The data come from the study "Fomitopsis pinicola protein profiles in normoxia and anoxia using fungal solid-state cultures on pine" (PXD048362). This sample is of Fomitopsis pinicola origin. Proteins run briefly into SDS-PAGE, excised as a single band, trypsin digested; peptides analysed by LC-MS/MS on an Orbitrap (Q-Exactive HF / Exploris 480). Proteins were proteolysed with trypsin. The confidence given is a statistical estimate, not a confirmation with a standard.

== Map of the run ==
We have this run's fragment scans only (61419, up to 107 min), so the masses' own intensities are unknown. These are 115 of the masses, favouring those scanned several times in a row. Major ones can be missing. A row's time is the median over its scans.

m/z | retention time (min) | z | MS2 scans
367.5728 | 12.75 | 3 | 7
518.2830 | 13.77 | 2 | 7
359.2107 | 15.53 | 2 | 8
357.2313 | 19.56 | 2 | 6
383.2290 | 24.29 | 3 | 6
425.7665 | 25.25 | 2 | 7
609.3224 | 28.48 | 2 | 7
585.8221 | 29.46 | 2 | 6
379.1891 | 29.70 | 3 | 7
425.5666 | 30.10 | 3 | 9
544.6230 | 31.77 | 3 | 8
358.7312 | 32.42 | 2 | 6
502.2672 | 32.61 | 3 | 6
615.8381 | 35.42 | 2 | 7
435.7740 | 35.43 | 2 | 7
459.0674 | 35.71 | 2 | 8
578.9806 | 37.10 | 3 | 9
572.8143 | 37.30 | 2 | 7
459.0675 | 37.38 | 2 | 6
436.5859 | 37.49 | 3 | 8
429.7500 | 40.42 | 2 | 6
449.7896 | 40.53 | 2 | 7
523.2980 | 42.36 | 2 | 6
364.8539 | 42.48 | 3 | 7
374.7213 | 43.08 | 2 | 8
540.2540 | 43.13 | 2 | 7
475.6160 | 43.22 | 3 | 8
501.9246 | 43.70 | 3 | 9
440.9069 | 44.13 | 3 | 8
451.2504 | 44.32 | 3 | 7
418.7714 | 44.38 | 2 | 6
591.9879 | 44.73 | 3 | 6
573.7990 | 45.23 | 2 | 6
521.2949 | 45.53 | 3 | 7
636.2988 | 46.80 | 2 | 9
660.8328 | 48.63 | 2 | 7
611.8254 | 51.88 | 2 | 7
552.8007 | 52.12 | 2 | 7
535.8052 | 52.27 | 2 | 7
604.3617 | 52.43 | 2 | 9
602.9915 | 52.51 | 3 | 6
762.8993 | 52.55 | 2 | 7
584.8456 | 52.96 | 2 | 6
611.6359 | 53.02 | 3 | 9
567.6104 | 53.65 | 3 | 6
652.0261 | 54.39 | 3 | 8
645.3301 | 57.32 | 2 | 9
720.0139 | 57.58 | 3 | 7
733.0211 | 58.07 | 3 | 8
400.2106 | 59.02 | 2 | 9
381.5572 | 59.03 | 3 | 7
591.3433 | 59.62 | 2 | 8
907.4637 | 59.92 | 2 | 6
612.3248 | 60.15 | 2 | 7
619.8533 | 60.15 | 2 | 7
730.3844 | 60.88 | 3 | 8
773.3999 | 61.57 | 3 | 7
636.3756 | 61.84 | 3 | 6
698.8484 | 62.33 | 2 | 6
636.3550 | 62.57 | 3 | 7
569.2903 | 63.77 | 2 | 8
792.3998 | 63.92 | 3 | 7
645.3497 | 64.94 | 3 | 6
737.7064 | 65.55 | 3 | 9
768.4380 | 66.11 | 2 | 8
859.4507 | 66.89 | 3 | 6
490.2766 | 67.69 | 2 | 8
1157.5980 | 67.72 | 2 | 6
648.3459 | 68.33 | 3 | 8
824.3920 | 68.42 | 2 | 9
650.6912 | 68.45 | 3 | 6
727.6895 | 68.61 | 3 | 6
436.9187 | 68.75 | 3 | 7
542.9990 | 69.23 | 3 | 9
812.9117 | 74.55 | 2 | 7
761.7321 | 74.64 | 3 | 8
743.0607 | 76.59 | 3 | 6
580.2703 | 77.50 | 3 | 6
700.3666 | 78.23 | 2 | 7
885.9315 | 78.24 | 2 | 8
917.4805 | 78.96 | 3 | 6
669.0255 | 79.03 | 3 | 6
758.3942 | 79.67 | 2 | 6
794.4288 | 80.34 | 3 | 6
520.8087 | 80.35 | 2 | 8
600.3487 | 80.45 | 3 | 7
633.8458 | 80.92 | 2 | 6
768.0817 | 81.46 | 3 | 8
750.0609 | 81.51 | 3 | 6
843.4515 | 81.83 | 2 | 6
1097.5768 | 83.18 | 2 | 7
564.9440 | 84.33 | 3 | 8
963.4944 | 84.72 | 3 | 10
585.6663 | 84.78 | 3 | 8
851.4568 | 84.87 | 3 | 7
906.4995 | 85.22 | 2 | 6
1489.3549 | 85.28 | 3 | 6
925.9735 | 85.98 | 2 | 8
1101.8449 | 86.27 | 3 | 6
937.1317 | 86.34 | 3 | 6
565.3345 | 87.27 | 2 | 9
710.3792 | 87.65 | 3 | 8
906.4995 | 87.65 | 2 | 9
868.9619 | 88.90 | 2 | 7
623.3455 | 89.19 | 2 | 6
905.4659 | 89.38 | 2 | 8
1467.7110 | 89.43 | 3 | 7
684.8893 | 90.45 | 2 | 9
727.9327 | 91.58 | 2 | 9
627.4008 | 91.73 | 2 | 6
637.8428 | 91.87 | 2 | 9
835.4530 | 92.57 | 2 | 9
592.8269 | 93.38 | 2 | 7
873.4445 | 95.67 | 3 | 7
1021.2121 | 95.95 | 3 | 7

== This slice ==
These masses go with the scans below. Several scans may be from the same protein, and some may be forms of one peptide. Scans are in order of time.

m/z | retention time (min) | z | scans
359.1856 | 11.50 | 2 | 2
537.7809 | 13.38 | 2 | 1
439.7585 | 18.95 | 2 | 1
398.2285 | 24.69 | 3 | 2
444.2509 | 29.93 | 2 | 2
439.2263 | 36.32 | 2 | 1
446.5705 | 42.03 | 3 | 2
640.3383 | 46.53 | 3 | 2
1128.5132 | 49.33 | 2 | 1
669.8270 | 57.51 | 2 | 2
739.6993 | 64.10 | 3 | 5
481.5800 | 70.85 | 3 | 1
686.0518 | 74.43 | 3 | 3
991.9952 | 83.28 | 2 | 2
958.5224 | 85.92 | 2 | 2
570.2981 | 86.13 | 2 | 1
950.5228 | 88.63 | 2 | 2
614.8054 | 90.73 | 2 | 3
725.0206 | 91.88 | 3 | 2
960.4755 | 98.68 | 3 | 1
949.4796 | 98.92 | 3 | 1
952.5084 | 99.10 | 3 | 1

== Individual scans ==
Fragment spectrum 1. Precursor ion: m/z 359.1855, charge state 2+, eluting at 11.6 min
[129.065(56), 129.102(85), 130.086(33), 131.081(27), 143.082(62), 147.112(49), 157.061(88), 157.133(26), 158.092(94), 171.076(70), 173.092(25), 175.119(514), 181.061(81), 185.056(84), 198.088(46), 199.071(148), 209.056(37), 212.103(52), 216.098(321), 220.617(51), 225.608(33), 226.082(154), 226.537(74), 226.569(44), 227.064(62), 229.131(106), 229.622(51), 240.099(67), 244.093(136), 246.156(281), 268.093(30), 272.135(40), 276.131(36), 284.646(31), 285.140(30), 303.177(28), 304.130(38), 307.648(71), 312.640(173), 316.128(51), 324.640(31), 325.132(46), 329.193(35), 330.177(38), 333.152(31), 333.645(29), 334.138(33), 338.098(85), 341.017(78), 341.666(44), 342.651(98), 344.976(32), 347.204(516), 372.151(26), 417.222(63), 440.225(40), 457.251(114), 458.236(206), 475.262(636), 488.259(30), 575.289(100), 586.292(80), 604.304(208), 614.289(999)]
Ions assigned: 143.082 [b2+], 158.092 [y1-NH3+], 175.119 [y1+], 212.103 [b3-H2O+], 303.177 [y2+], 417.222 [y4+], 488.259 [y5+], 575.289 [y6+]
Peptide: AASAGGQR
Match confidence: 0.70
From: alpha-D-xyloside xylohydrolase (FOMPIDRAFT_41842, S8G6T4, Fomitopsis schrenkii), if the peptide is right

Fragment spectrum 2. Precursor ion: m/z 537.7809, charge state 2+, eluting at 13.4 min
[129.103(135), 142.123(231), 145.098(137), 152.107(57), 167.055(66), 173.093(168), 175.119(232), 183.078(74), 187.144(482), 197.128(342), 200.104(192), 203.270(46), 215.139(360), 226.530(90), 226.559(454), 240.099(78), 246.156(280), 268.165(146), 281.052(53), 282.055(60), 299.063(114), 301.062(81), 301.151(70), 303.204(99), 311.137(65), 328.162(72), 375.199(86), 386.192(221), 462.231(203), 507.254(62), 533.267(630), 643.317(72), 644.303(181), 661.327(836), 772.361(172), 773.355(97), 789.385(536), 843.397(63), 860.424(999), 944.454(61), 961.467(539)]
Ions assigned: 145.098 [internal TA-CO], 173.093 [internal TA], 175.119 [y1+], 187.144 [a2+], 197.128 [b2-H2O+], 200.104 [internal AQ], 215.139 [b2+], 246.156 [y2+], 268.165 [b3-H2O+], 301.151 [internal TAQ], 328.162 [internal AQQ], 375.199 [y3+], 386.192 [y7-H2O++], 462.231 [y4+], 533.267 [y5+], 643.317 [y6-H2O+], 644.303 [y6-NH3+], 661.327 [y6+], 772.361 [y7-NH3+], 789.385 [y7+], 843.397 [y8-NH3+], 860.424 [y8+], 961.467 [y9+]
Peptide: ITAQQASEAR
Match confidence: 0.99
From: 3-hydroxybutyryl-CoA dehydrogenase (FOMPIDRAFT_132291, S8ECS8, Fomitopsis schrenkii)

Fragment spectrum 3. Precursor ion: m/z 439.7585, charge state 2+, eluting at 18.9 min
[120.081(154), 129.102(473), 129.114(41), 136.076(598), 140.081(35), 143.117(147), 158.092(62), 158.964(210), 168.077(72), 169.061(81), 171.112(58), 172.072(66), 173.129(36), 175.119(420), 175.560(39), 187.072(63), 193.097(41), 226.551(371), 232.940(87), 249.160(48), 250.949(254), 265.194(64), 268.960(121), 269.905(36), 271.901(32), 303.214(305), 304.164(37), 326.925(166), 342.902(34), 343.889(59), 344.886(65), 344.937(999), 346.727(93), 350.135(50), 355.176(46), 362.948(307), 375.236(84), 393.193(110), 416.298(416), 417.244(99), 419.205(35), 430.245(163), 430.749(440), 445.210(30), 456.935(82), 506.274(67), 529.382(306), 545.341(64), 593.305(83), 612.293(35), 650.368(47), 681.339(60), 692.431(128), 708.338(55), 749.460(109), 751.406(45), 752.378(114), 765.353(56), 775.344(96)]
Ions assigned: 129.114 [imm. R], 136.076 [imm. Y], 158.092 [y1-NH3+], 169.061 [b2-H2O+], 175.119 [y1+], 187.072 [b2+], 265.194 [y4++], 303.214 [y2+], 346.727 [y5++], 350.135 [b3+], 375.236 [y6++], 416.298 [y3+], 430.749 [parent-H2O++], 445.210 [b4-H2O+], 529.382 [y4+], 749.460 [y6+]
Peptide: EGYLIKR
Match confidence: 0.99
From: alpha-D-xyloside xylohydrolase (FOMPIDRAFT_41842, S8G6T4, Fomitopsis schrenkii)

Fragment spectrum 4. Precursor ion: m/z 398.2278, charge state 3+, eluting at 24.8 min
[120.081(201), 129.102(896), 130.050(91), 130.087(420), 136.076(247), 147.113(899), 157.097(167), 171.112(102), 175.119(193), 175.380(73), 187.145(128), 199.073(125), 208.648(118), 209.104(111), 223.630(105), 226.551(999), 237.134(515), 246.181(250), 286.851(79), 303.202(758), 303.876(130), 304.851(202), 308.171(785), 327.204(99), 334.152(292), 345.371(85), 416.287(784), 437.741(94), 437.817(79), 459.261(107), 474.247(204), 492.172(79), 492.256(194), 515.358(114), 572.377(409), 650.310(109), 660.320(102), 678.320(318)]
Ions assigned: 129.102 [y1-H2O+], 130.087 [y1-NH3+], 147.113 [y1+], 157.097 [internal GV], 171.112 [internal IG], 208.648 [y4++], 209.104 [internal HA], 237.134 [b2+], 246.181 [y2+], 303.202 [y3+], 308.171 [b3+], 327.204 [internal GVIG], 416.287 [y4+], 474.247 [b10++], 492.256 [b5+], 515.358 [y5+], 572.377 [y6+], 678.320 [b7+]
Peptide: VHAPSEGVIGVK
Match confidence: 0.99
From: alpha-D-xyloside xylohydrolase (FOMPIDRAFT_41842, S8G6T4, Fomitopsis schrenkii)

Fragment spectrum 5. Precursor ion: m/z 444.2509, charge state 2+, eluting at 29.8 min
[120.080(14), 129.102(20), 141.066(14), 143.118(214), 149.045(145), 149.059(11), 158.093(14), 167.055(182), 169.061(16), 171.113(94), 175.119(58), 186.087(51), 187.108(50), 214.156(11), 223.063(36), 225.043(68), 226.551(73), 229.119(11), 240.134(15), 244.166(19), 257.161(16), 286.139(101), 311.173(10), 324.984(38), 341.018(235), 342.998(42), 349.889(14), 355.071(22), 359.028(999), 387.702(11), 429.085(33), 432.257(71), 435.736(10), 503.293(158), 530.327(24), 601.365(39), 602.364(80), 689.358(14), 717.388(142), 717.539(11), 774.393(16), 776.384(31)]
Ions assigned: 143.118 [a2+], 158.093 [y1-NH3+], 171.113 [b2+], 175.119 [y1+], 257.161 [y2-NH3+], 286.139 [b3+], 432.257 [y4+], 435.736 [parent-NH3++], 503.293 [y5+], 602.364 [y6+], 717.388 [y7+]
Peptide: GLDVAGTVR
Match confidence: 0.99
From: alpha-D-xyloside xylohydrolase (FOMPIDRAFT_41842, S8G6T4, Fomitopsis schrenkii)

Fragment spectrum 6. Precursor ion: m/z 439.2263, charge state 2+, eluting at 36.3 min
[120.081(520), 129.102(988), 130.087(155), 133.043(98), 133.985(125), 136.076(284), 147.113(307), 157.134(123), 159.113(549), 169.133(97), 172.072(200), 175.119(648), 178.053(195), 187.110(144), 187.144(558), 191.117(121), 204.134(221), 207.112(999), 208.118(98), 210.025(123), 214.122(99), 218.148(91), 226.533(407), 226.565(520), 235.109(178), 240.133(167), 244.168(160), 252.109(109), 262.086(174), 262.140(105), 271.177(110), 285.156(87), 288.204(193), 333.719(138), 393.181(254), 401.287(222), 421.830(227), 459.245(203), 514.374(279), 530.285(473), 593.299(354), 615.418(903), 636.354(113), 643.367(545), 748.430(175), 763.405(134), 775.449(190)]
Ions assigned: 129.102 [y1-H2O+], 130.087 [y1-NH3+], 147.113 [y1+], 172.072 [b2+], 262.140 [y2+], 285.156 [b3+], 393.181 [y3+], 593.299 [y5+], 763.405 [y7+]
Peptide: NGLSLMDK
Match confidence: 0.90
From: 3-hydroxybutyryl-CoA dehydrogenase (FOMPIDRAFT_132291, S8ECS8, Fomitopsis schrenkii)

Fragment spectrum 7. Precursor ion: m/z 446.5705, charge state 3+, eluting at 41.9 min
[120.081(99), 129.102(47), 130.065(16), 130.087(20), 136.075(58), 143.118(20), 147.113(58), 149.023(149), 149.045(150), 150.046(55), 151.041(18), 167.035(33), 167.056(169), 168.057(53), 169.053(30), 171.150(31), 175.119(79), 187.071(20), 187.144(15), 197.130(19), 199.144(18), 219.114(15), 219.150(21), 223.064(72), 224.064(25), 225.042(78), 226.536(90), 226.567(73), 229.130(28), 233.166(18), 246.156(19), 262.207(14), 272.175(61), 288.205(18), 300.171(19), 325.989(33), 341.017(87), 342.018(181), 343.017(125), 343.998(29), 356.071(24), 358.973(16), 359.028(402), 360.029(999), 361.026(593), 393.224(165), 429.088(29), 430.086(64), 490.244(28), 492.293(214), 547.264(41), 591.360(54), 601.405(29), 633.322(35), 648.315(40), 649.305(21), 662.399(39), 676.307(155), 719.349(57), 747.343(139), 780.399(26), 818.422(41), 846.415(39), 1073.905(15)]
Ions assigned: 120.081 [imm. F], 175.119 [y1+], 229.130 [y2-NH3+], 246.156 [y2+], 393.224 [y3+], 490.244 [b4+], 492.293 [y4+], 547.264 [b5+], 591.360 [y5+], 648.315 [a6+], 662.399 [y6+], 676.307 [b6+], 719.349 [a7+], 747.343 [b7+], 818.422 [a8+], 846.415 [b8+]
Peptide: RFGEGEAVVFAR
Match confidence: 0.99
From: alpha-D-xyloside xylohydrolase (FOMPIDRAFT_41842, S8G6T4, Fomitopsis schrenkii)

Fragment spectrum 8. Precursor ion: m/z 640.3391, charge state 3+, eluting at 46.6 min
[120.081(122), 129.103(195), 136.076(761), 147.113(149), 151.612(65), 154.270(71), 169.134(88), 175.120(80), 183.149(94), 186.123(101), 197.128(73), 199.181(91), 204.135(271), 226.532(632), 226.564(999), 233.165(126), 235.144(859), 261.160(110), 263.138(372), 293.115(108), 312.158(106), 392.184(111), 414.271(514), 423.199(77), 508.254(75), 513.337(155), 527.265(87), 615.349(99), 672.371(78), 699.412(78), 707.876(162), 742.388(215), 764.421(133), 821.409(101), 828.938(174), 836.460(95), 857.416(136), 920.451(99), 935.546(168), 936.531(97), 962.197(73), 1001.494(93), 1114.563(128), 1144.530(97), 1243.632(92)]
Ions assigned: 129.103 [y1-H2O+], 136.076 [imm. Y], 147.113 [y1+], 169.134 [internal VP-CO], 186.123 [y2-H2O+], 197.128 [internal VP], 204.135 [y2+], 235.144 [a2+], 263.138 [b2+], 293.115 [internal YE], 312.158 [internal DVP], 392.184 [b3+], 414.271 [y4+], 423.199 [internal VHAD], 513.337 [y5+], 699.412 [y7+], 707.876 [y14++], 764.421 [y15++], 828.938 [y16++], 836.460 [y8+], 935.546 [y9+]
Peptide: VYELADGHVVHADVPIGK
Match confidence: 0.99
From: alpha-D-xyloside xylohydrolase (FOMPIDRAFT_41842, S8G6T4, Fomitopsis schrenkii)

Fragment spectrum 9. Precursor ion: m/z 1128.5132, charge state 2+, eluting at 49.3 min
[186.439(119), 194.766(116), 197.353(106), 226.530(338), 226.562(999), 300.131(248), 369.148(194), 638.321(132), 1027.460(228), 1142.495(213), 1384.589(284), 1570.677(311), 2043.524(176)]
Ions assigned: 300.131 [b3+], 369.148 [b4-H2O+], 638.321 [y5+], 1027.460 [y10+], 1142.495 [y11+], 1384.589 [y13+], 1570.677 [y14+]
Peptide: NGQSVSIWNQDGGTSSEQAYK
Match confidence: 0.90
From: alpha-D-xyloside xylohydrolase (FOMPIDRAFT_41842, S8G6T4, Fomitopsis schrenkii)

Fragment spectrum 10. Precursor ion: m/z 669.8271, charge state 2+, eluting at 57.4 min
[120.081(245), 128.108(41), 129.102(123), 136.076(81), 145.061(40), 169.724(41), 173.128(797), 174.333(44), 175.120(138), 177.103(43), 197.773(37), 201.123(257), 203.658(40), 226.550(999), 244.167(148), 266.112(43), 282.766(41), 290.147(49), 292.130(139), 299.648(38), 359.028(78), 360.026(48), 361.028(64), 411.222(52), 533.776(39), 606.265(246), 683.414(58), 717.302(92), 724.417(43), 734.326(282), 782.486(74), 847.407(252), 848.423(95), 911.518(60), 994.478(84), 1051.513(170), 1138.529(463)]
Ions assigned: 120.081 [imm. F], 145.061 [internal SG], 173.128 [a2+], 175.120 [y1+], 201.123 [b2+], 290.147 [y2+], 292.130 [internal SGF], 606.265 [y5+], 717.302 [y6-NH3+], 734.326 [y6+], 847.407 [y7+], 994.478 [y8+], 1051.513 [y9+], 1138.529 [y10+]
Peptide: TVSGFLQGMQDR
Match confidence: 0.99
From: alpha-D-xyloside xylohydrolase (FOMPIDRAFT_41842, S8G6T4, Fomitopsis schrenkii)

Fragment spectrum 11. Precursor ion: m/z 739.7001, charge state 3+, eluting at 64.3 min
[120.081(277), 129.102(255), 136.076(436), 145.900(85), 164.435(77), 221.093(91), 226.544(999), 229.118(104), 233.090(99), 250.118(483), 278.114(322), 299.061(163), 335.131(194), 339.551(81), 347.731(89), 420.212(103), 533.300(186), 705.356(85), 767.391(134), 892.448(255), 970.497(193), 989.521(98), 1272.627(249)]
Ions assigned: 120.081 [imm. F], 129.102 [y1-H2O+], 136.076 [imm. Y], 221.093 [internal YG], 229.118 [internal EV], 250.118 [a2+], 278.114 [b2+], 335.131 [b3+], 420.212 [y4+], 533.300 [y5+], 705.356 [y13++], 892.448 [y16++], 970.497 [y18++], 989.521 [y9+], 1272.627 [y12+]
Peptide: NYGVFINHPGEVEVEIGSEK
Match confidence: 0.90
From: alpha-D-xyloside xylohydrolase (FOMPIDRAFT_41842, S8G6T4, Fomitopsis schrenkii)

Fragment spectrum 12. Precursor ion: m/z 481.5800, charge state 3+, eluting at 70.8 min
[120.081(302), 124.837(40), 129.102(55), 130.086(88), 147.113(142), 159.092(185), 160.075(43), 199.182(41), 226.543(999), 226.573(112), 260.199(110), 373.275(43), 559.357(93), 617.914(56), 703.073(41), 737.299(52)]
Ions assigned: 120.081 [imm. F], 129.102 [y1-H2O+], 130.086 [y1-NH3+], 147.113 [y1+], 159.092 [imm. W], 260.199 [y2+], 373.275 [y3+], 559.357 [y4+], 737.299 [b6+]
Peptide: M[+15.9949]RFNDGFWLLK
Match confidence: 0.99
From: alpha-D-xyloside xylohydrolase (FOMPIDRAFT_41842, S8G6T4, Fomitopsis schrenkii)

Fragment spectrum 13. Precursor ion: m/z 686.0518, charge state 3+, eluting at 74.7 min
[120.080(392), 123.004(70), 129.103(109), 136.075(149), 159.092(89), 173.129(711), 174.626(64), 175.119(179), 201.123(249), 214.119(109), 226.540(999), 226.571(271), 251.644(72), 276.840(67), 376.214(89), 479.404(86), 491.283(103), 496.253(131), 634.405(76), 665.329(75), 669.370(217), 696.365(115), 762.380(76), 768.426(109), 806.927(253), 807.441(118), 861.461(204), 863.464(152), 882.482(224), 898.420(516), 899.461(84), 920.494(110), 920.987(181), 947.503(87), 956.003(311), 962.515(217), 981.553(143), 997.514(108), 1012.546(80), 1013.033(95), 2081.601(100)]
Ions assigned: 129.103 [y1-H2O+], 201.123 [y2-NH3+], 376.214 [y4+], 491.283 [b9++], 669.370 [b6+], 768.426 [b7+], 861.461 [y9+], 882.482 [b8+], 962.515 [y10+], 981.553 [b9+]
Peptide: RGNEVIVNVITGSVELSAAK
Match confidence: 0.90
From: alpha-D-xyloside xylohydrolase (FOMPIDRAFT_41842, S8G6T4, Fomitopsis schrenkii)

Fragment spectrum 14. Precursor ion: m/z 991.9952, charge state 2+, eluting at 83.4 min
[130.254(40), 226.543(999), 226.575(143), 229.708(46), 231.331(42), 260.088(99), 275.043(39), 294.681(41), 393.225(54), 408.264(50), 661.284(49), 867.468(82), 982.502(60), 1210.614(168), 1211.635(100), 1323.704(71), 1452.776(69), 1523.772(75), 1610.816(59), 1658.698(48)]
Ions assigned: 260.088 [b3+], 393.225 [y3+], 867.468 [y7+], 1210.614 [y10+], 1323.704 [y11+], 1523.772 [y13+], 1610.816 [y14+]
Peptide: SGDLSAEITQNPYTIAFR
Match confidence: 0.90
From: alpha-D-xyloside xylohydrolase (FOMPIDRAFT_41842, S8G6T4, Fomitopsis schrenkii)

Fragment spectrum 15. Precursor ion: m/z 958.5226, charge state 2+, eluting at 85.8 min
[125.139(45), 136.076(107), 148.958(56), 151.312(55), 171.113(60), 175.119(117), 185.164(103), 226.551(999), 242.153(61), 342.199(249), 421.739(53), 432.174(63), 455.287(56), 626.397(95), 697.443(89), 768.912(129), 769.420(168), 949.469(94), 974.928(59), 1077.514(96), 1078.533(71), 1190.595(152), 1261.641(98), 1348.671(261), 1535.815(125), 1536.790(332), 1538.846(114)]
Ions assigned: 175.119 [y1+], 185.164 [a2+], 342.199 [b3+], 455.287 [b4+], 949.469 [y8+], 1077.514 [y9+], 1190.595 [y10+], 1261.641 [y11+], 1348.671 [y12+]
Peptide: LVELISALQTSQETLDR
Match confidence: 0.99
From: 3-hydroxybutyryl-CoA dehydrogenase (FOMPIDRAFT_132291, S8ECS8, Fomitopsis schrenkii)

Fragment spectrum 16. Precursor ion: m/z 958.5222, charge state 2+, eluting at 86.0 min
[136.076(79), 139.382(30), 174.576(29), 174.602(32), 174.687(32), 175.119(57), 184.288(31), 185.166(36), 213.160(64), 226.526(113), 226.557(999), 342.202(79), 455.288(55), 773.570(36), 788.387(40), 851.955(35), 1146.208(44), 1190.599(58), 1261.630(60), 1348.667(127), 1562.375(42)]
The same precursor as scan 15 and at about the same time. Recurring here: scan 15's b3+, b4+, y1+, y10+, y11+ and y12+.
Ions assigned: 175.119 [y1+], 185.166 [a2+], 213.160 [b2+], 342.202 [b3+], 455.288 [b4+], 1190.599 [y10+], 1261.630 [y11+], 1348.667 [y12+]
Peptide: LVELISALQTSQETLDR
Match confidence: 0.90
From: 3-hydroxybutyryl-CoA dehydrogenase (FOMPIDRAFT_132291, S8ECS8, Fomitopsis schrenkii)

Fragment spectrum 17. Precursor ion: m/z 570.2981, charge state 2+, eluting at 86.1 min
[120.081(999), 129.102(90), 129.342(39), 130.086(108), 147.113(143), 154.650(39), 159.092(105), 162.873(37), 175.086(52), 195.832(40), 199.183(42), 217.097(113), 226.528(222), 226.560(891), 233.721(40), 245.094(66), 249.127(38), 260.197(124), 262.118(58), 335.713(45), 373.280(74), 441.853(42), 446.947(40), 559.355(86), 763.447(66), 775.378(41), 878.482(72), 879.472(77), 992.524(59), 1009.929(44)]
Compared with scan 12, this peptide measures about 303.14 Da lighter. Shared peaks include scan 12's y1+, y2+, y3+ and y4+.
Ions assigned: 120.081 [imm. F], 129.102 [y1-H2O+], 130.086 [y1-NH3+], 147.113 [y1+], 159.092 [imm. W], 245.094 [b2-NH3+], 260.197 [y2+], 262.118 [b2+], 373.280 [y3+], 559.355 [y4+], 763.447 [y6+], 878.482 [y7+], 992.524 [y8+]
Peptide: FNDGFWLLK
Match confidence: 0.99
From: alpha-D-xyloside xylohydrolase (FOMPIDRAFT_41842, S8G6T4, Fomitopsis schrenkii)

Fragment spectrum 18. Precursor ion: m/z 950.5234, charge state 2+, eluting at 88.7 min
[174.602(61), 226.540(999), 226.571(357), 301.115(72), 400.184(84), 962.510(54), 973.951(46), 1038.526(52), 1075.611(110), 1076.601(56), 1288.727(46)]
Ions assigned: 301.115 [b3+], 400.184 [b4+], 962.510 [y10+], 1075.611 [y11+], 1288.727 [y13+]
Peptide: GNEVIVNVITGSVELSAAK
Match confidence: 0.90
From: alpha-D-xyloside xylohydrolase (FOMPIDRAFT_41842, S8G6T4, Fomitopsis schrenkii)

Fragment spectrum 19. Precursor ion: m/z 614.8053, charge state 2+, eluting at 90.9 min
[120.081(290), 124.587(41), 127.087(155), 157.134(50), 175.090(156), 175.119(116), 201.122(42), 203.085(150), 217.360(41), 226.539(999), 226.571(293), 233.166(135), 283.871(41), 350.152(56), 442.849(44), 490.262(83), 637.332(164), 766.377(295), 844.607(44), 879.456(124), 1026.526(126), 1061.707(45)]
Ions assigned: 120.081 [imm. F], 175.090 [a2+], 175.119 [y1+], 201.122 [internal LS], 203.085 [b2+], 350.152 [b3+], 490.262 [y4+], 637.332 [y5+], 766.377 [y6+], 879.456 [y7+], 1026.526 [y8+]
Peptide: AMFLEFLSDR
Match confidence: 0.75
Could also be: AMFIEFLSDR, 0.25
From: alpha-D-xyloside xylohydrolase (FOMPIDRAFT_41842, S8G6T4, Fomitopsis schrenkii)

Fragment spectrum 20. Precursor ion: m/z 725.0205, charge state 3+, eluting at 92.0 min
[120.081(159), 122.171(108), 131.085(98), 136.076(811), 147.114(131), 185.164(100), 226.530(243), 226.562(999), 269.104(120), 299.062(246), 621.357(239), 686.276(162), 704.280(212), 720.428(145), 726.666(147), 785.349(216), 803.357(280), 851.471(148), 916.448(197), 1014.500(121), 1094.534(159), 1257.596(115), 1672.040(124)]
Ions assigned: 120.081 [imm. F], 136.076 [imm. Y], 147.114 [y1+], 269.104 [b2+], 621.357 [y5+], 686.276 [b6-H2O+], 704.280 [b6+], 720.428 [y6+], 785.349 [b7-H2O+], 803.357 [b7+], 851.471 [y7+], 916.448 [b8+], 1094.534 [y9+], 1257.596 [y10+]
Peptide: MHNAYSVIYNEMVFDVLK
Match confidence: 0.99
From: alpha-D-xyloside xylohydrolase (FOMPIDRAFT_41842, S8G6T4, Fomitopsis schrenkii)

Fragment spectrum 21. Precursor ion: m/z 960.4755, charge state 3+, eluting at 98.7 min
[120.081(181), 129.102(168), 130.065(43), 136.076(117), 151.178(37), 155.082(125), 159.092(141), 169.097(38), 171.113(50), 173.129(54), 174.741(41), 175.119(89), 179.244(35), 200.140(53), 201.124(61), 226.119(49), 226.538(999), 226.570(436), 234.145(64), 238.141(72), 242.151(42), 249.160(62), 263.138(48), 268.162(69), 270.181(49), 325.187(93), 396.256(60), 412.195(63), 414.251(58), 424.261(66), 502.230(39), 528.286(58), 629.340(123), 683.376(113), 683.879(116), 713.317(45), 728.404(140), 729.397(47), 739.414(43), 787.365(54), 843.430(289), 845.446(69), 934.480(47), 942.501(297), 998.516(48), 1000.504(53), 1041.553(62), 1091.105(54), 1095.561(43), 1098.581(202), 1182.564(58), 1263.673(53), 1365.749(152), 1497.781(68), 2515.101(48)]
Ions assigned: 159.092 [imm. W], 175.119 [y1+], 270.181 [internal LGV], 325.187 [internal PGLG], 412.195 [internal PWQ], 414.251 [y4+], 528.286 [y5+], 629.340 [y6+], 683.376 [y14++], 683.879 [y14++ 13C], 728.404 [y7+], 843.430 [y8+], 942.501 [y9+], 1041.553 [y10+], 1098.581 [y11+], 1365.749 [y14+]
Peptide: TDGTPWQWDLWQPGLGVVDVTNPAAR
Match confidence: 0.90
From: alpha-D-xyloside xylohydrolase (FOMPIDRAFT_41842, S8G6T4, Fomitopsis schrenkii)

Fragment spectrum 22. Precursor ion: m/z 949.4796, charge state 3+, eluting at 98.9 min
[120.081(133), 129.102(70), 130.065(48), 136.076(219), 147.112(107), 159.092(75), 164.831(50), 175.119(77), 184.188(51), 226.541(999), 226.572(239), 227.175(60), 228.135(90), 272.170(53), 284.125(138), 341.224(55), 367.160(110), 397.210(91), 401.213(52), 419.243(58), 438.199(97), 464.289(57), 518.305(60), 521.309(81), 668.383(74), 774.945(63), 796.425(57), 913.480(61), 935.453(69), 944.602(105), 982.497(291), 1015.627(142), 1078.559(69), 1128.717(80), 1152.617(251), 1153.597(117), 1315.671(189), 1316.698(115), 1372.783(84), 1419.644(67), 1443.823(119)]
Ions assigned: 120.081 [imm. F], 129.102 [y1-H2O+], 136.076 [imm. Y], 147.112 [y1+], 228.135 [internal GLG], 284.125 [internal PGE], 397.210 [internal PGEL], 464.289 [y4+], 521.309 [y5+], 668.383 [y6+], 796.425 [y7+], 935.453 [b8+], 982.497 [y9+], 1078.559 [y10-NH3+], 1152.617 [y11+], 1315.671 [y12+]
Peptide: YTNSELNLSPGELIYGLGEQFGAFVK
Match confidence: 0.90
From: alpha-D-xyloside xylohydrolase (FOMPIDRAFT_41842, S8G6T4, Fomitopsis schrenkii)

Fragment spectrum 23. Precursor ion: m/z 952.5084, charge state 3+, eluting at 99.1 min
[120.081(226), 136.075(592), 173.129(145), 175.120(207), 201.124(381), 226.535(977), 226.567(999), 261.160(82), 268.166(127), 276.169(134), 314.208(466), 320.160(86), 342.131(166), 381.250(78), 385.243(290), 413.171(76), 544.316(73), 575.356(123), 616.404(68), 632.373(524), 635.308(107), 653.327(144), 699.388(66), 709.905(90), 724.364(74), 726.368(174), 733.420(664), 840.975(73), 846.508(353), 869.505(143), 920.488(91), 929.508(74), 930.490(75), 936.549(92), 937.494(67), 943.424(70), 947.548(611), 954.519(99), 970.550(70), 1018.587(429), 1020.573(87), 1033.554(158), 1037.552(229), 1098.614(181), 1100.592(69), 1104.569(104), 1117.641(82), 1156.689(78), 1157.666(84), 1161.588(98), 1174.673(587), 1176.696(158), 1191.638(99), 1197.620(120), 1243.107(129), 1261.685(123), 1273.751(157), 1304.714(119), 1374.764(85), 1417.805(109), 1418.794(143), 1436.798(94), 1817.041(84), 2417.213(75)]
Ions assigned: 120.081 [imm. F], 136.075 [imm. Y], 175.120 [y1+], 869.505 [y7+], 929.508 [b10+], 970.550 [y8+], 1020.573 [y17++], 1098.614 [y10+], 1191.638 [y21-H2O++], 1261.685 [y11+], 1374.764 [y12+]
Peptide: VGISVSGESLEYFIIYGATPLEILER
Match confidence: 0.90
From: alpha-D-xyloside xylohydrolase (FOMPIDRAFT_41842, S8G6T4, Fomitopsis schrenkii)

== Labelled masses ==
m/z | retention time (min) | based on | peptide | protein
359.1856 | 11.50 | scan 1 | AASAGGQR (uncertain) | alpha-D-xyloside xylohydrolase (S8G6T4), if the peptide is right
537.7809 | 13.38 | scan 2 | ITAQQASEAR | 3-hydroxybutyryl-CoA dehydrogenase (S8ECS8)
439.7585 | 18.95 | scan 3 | EGYLIKR | alpha-D-xyloside xylohydrolase (S8G6T4)
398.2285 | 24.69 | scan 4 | VHAPSEGVIGVK | alpha-D-xyloside xylohydrolase (S8G6T4)
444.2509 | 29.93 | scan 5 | GLDVAGTVR | alpha-D-xyloside xylohydrolase (S8G6T4)
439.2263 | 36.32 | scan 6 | NGLSLMDK | 3-hydroxybutyryl-CoA dehydrogenase (S8ECS8)
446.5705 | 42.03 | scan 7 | RFGEGEAVVFAR | alpha-D-xyloside xylohydrolase (S8G6T4)
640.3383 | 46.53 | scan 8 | VYELADGHVVHADVPIGK | alpha-D-xyloside xylohydrolase (S8G6T4)
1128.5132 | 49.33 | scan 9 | NGQSVSIWNQDGGTSSEQAYK | alpha-D-xyloside xylohydrolase (S8G6T4)
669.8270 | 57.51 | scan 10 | TVSGFLQGMQDR | alpha-D-xyloside xylohydrolase (S8G6T4)
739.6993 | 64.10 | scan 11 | NYGVFINHPGEVEVEIGSEK | alpha-D-xyloside xylohydrolase (S8G6T4)
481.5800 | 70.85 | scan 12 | M[+15.9949]RFNDGFWLLK | alpha-D-xyloside xylohydrolase (S8G6T4)
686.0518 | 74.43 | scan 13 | RGNEVIVNVITGSVELSAAK | alpha-D-xyloside xylohydrolase (S8G6T4)
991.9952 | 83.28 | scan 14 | SGDLSAEITQNPYTIAFR | alpha-D-xyloside xylohydrolase (S8G6T4)
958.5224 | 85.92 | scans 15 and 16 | LVELISALQTSQETLDR | 3-hydroxybutyryl-CoA dehydrogenase (S8ECS8)
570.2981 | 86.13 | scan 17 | FNDGFWLLK | alpha-D-xyloside xylohydrolase (S8G6T4)
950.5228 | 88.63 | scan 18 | GNEVIVNVITGSVELSAAK | alpha-D-xyloside xylohydrolase (S8G6T4)
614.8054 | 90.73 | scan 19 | AMFLEFLSDR (I or L uncertain) | alpha-D-xyloside xylohydrolase (S8G6T4)
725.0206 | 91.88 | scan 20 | MHNAYSVIYNEMVFDVLK | alpha-D-xyloside xylohydrolase (S8G6T4)
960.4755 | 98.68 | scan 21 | TDGTPWQWDLWQPGLGVVDVTNPAAR | alpha-D-xyloside xylohydrolase (S8G6T4)
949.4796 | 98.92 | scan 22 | YTNSELNLSPGELIYGLGEQFGAFVK | alpha-D-xyloside xylohydrolase (S8G6T4)
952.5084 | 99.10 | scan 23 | VGISVSGESLEYFIIYGATPLEILER | alpha-D-xyloside xylohydrolase (S8G6T4)

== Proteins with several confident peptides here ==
- Scans 2, 6, 15 and 16: 3 peptides of 3-hydroxybutyryl-CoA dehydrogenase (FOMPIDRAFT_132291, S8ECS8, Fomitopsis schrenkii). These scans cover residues 46-53, 64-73 and 171-187 of its 305 residues.
- Scans 3, 4, 5, 7, 8, 9, 10, 11, 12, 13, 14, 17, 18, 19, 20, 21, 22 and 23: 18 peptides of alpha-D-xyloside xylohydrolase (FOMPIDRAFT_41842, S8G6T4, Fomitopsis schrenkii). These scans cover residues 1-11, 57-68, 106-123, 158-204, 214-233, 237-262, 294-305, 373-405, 447-464, 466-477, 599-608, 702-728 and 732-751 of its 774 residues. Scan 1 may belong here too.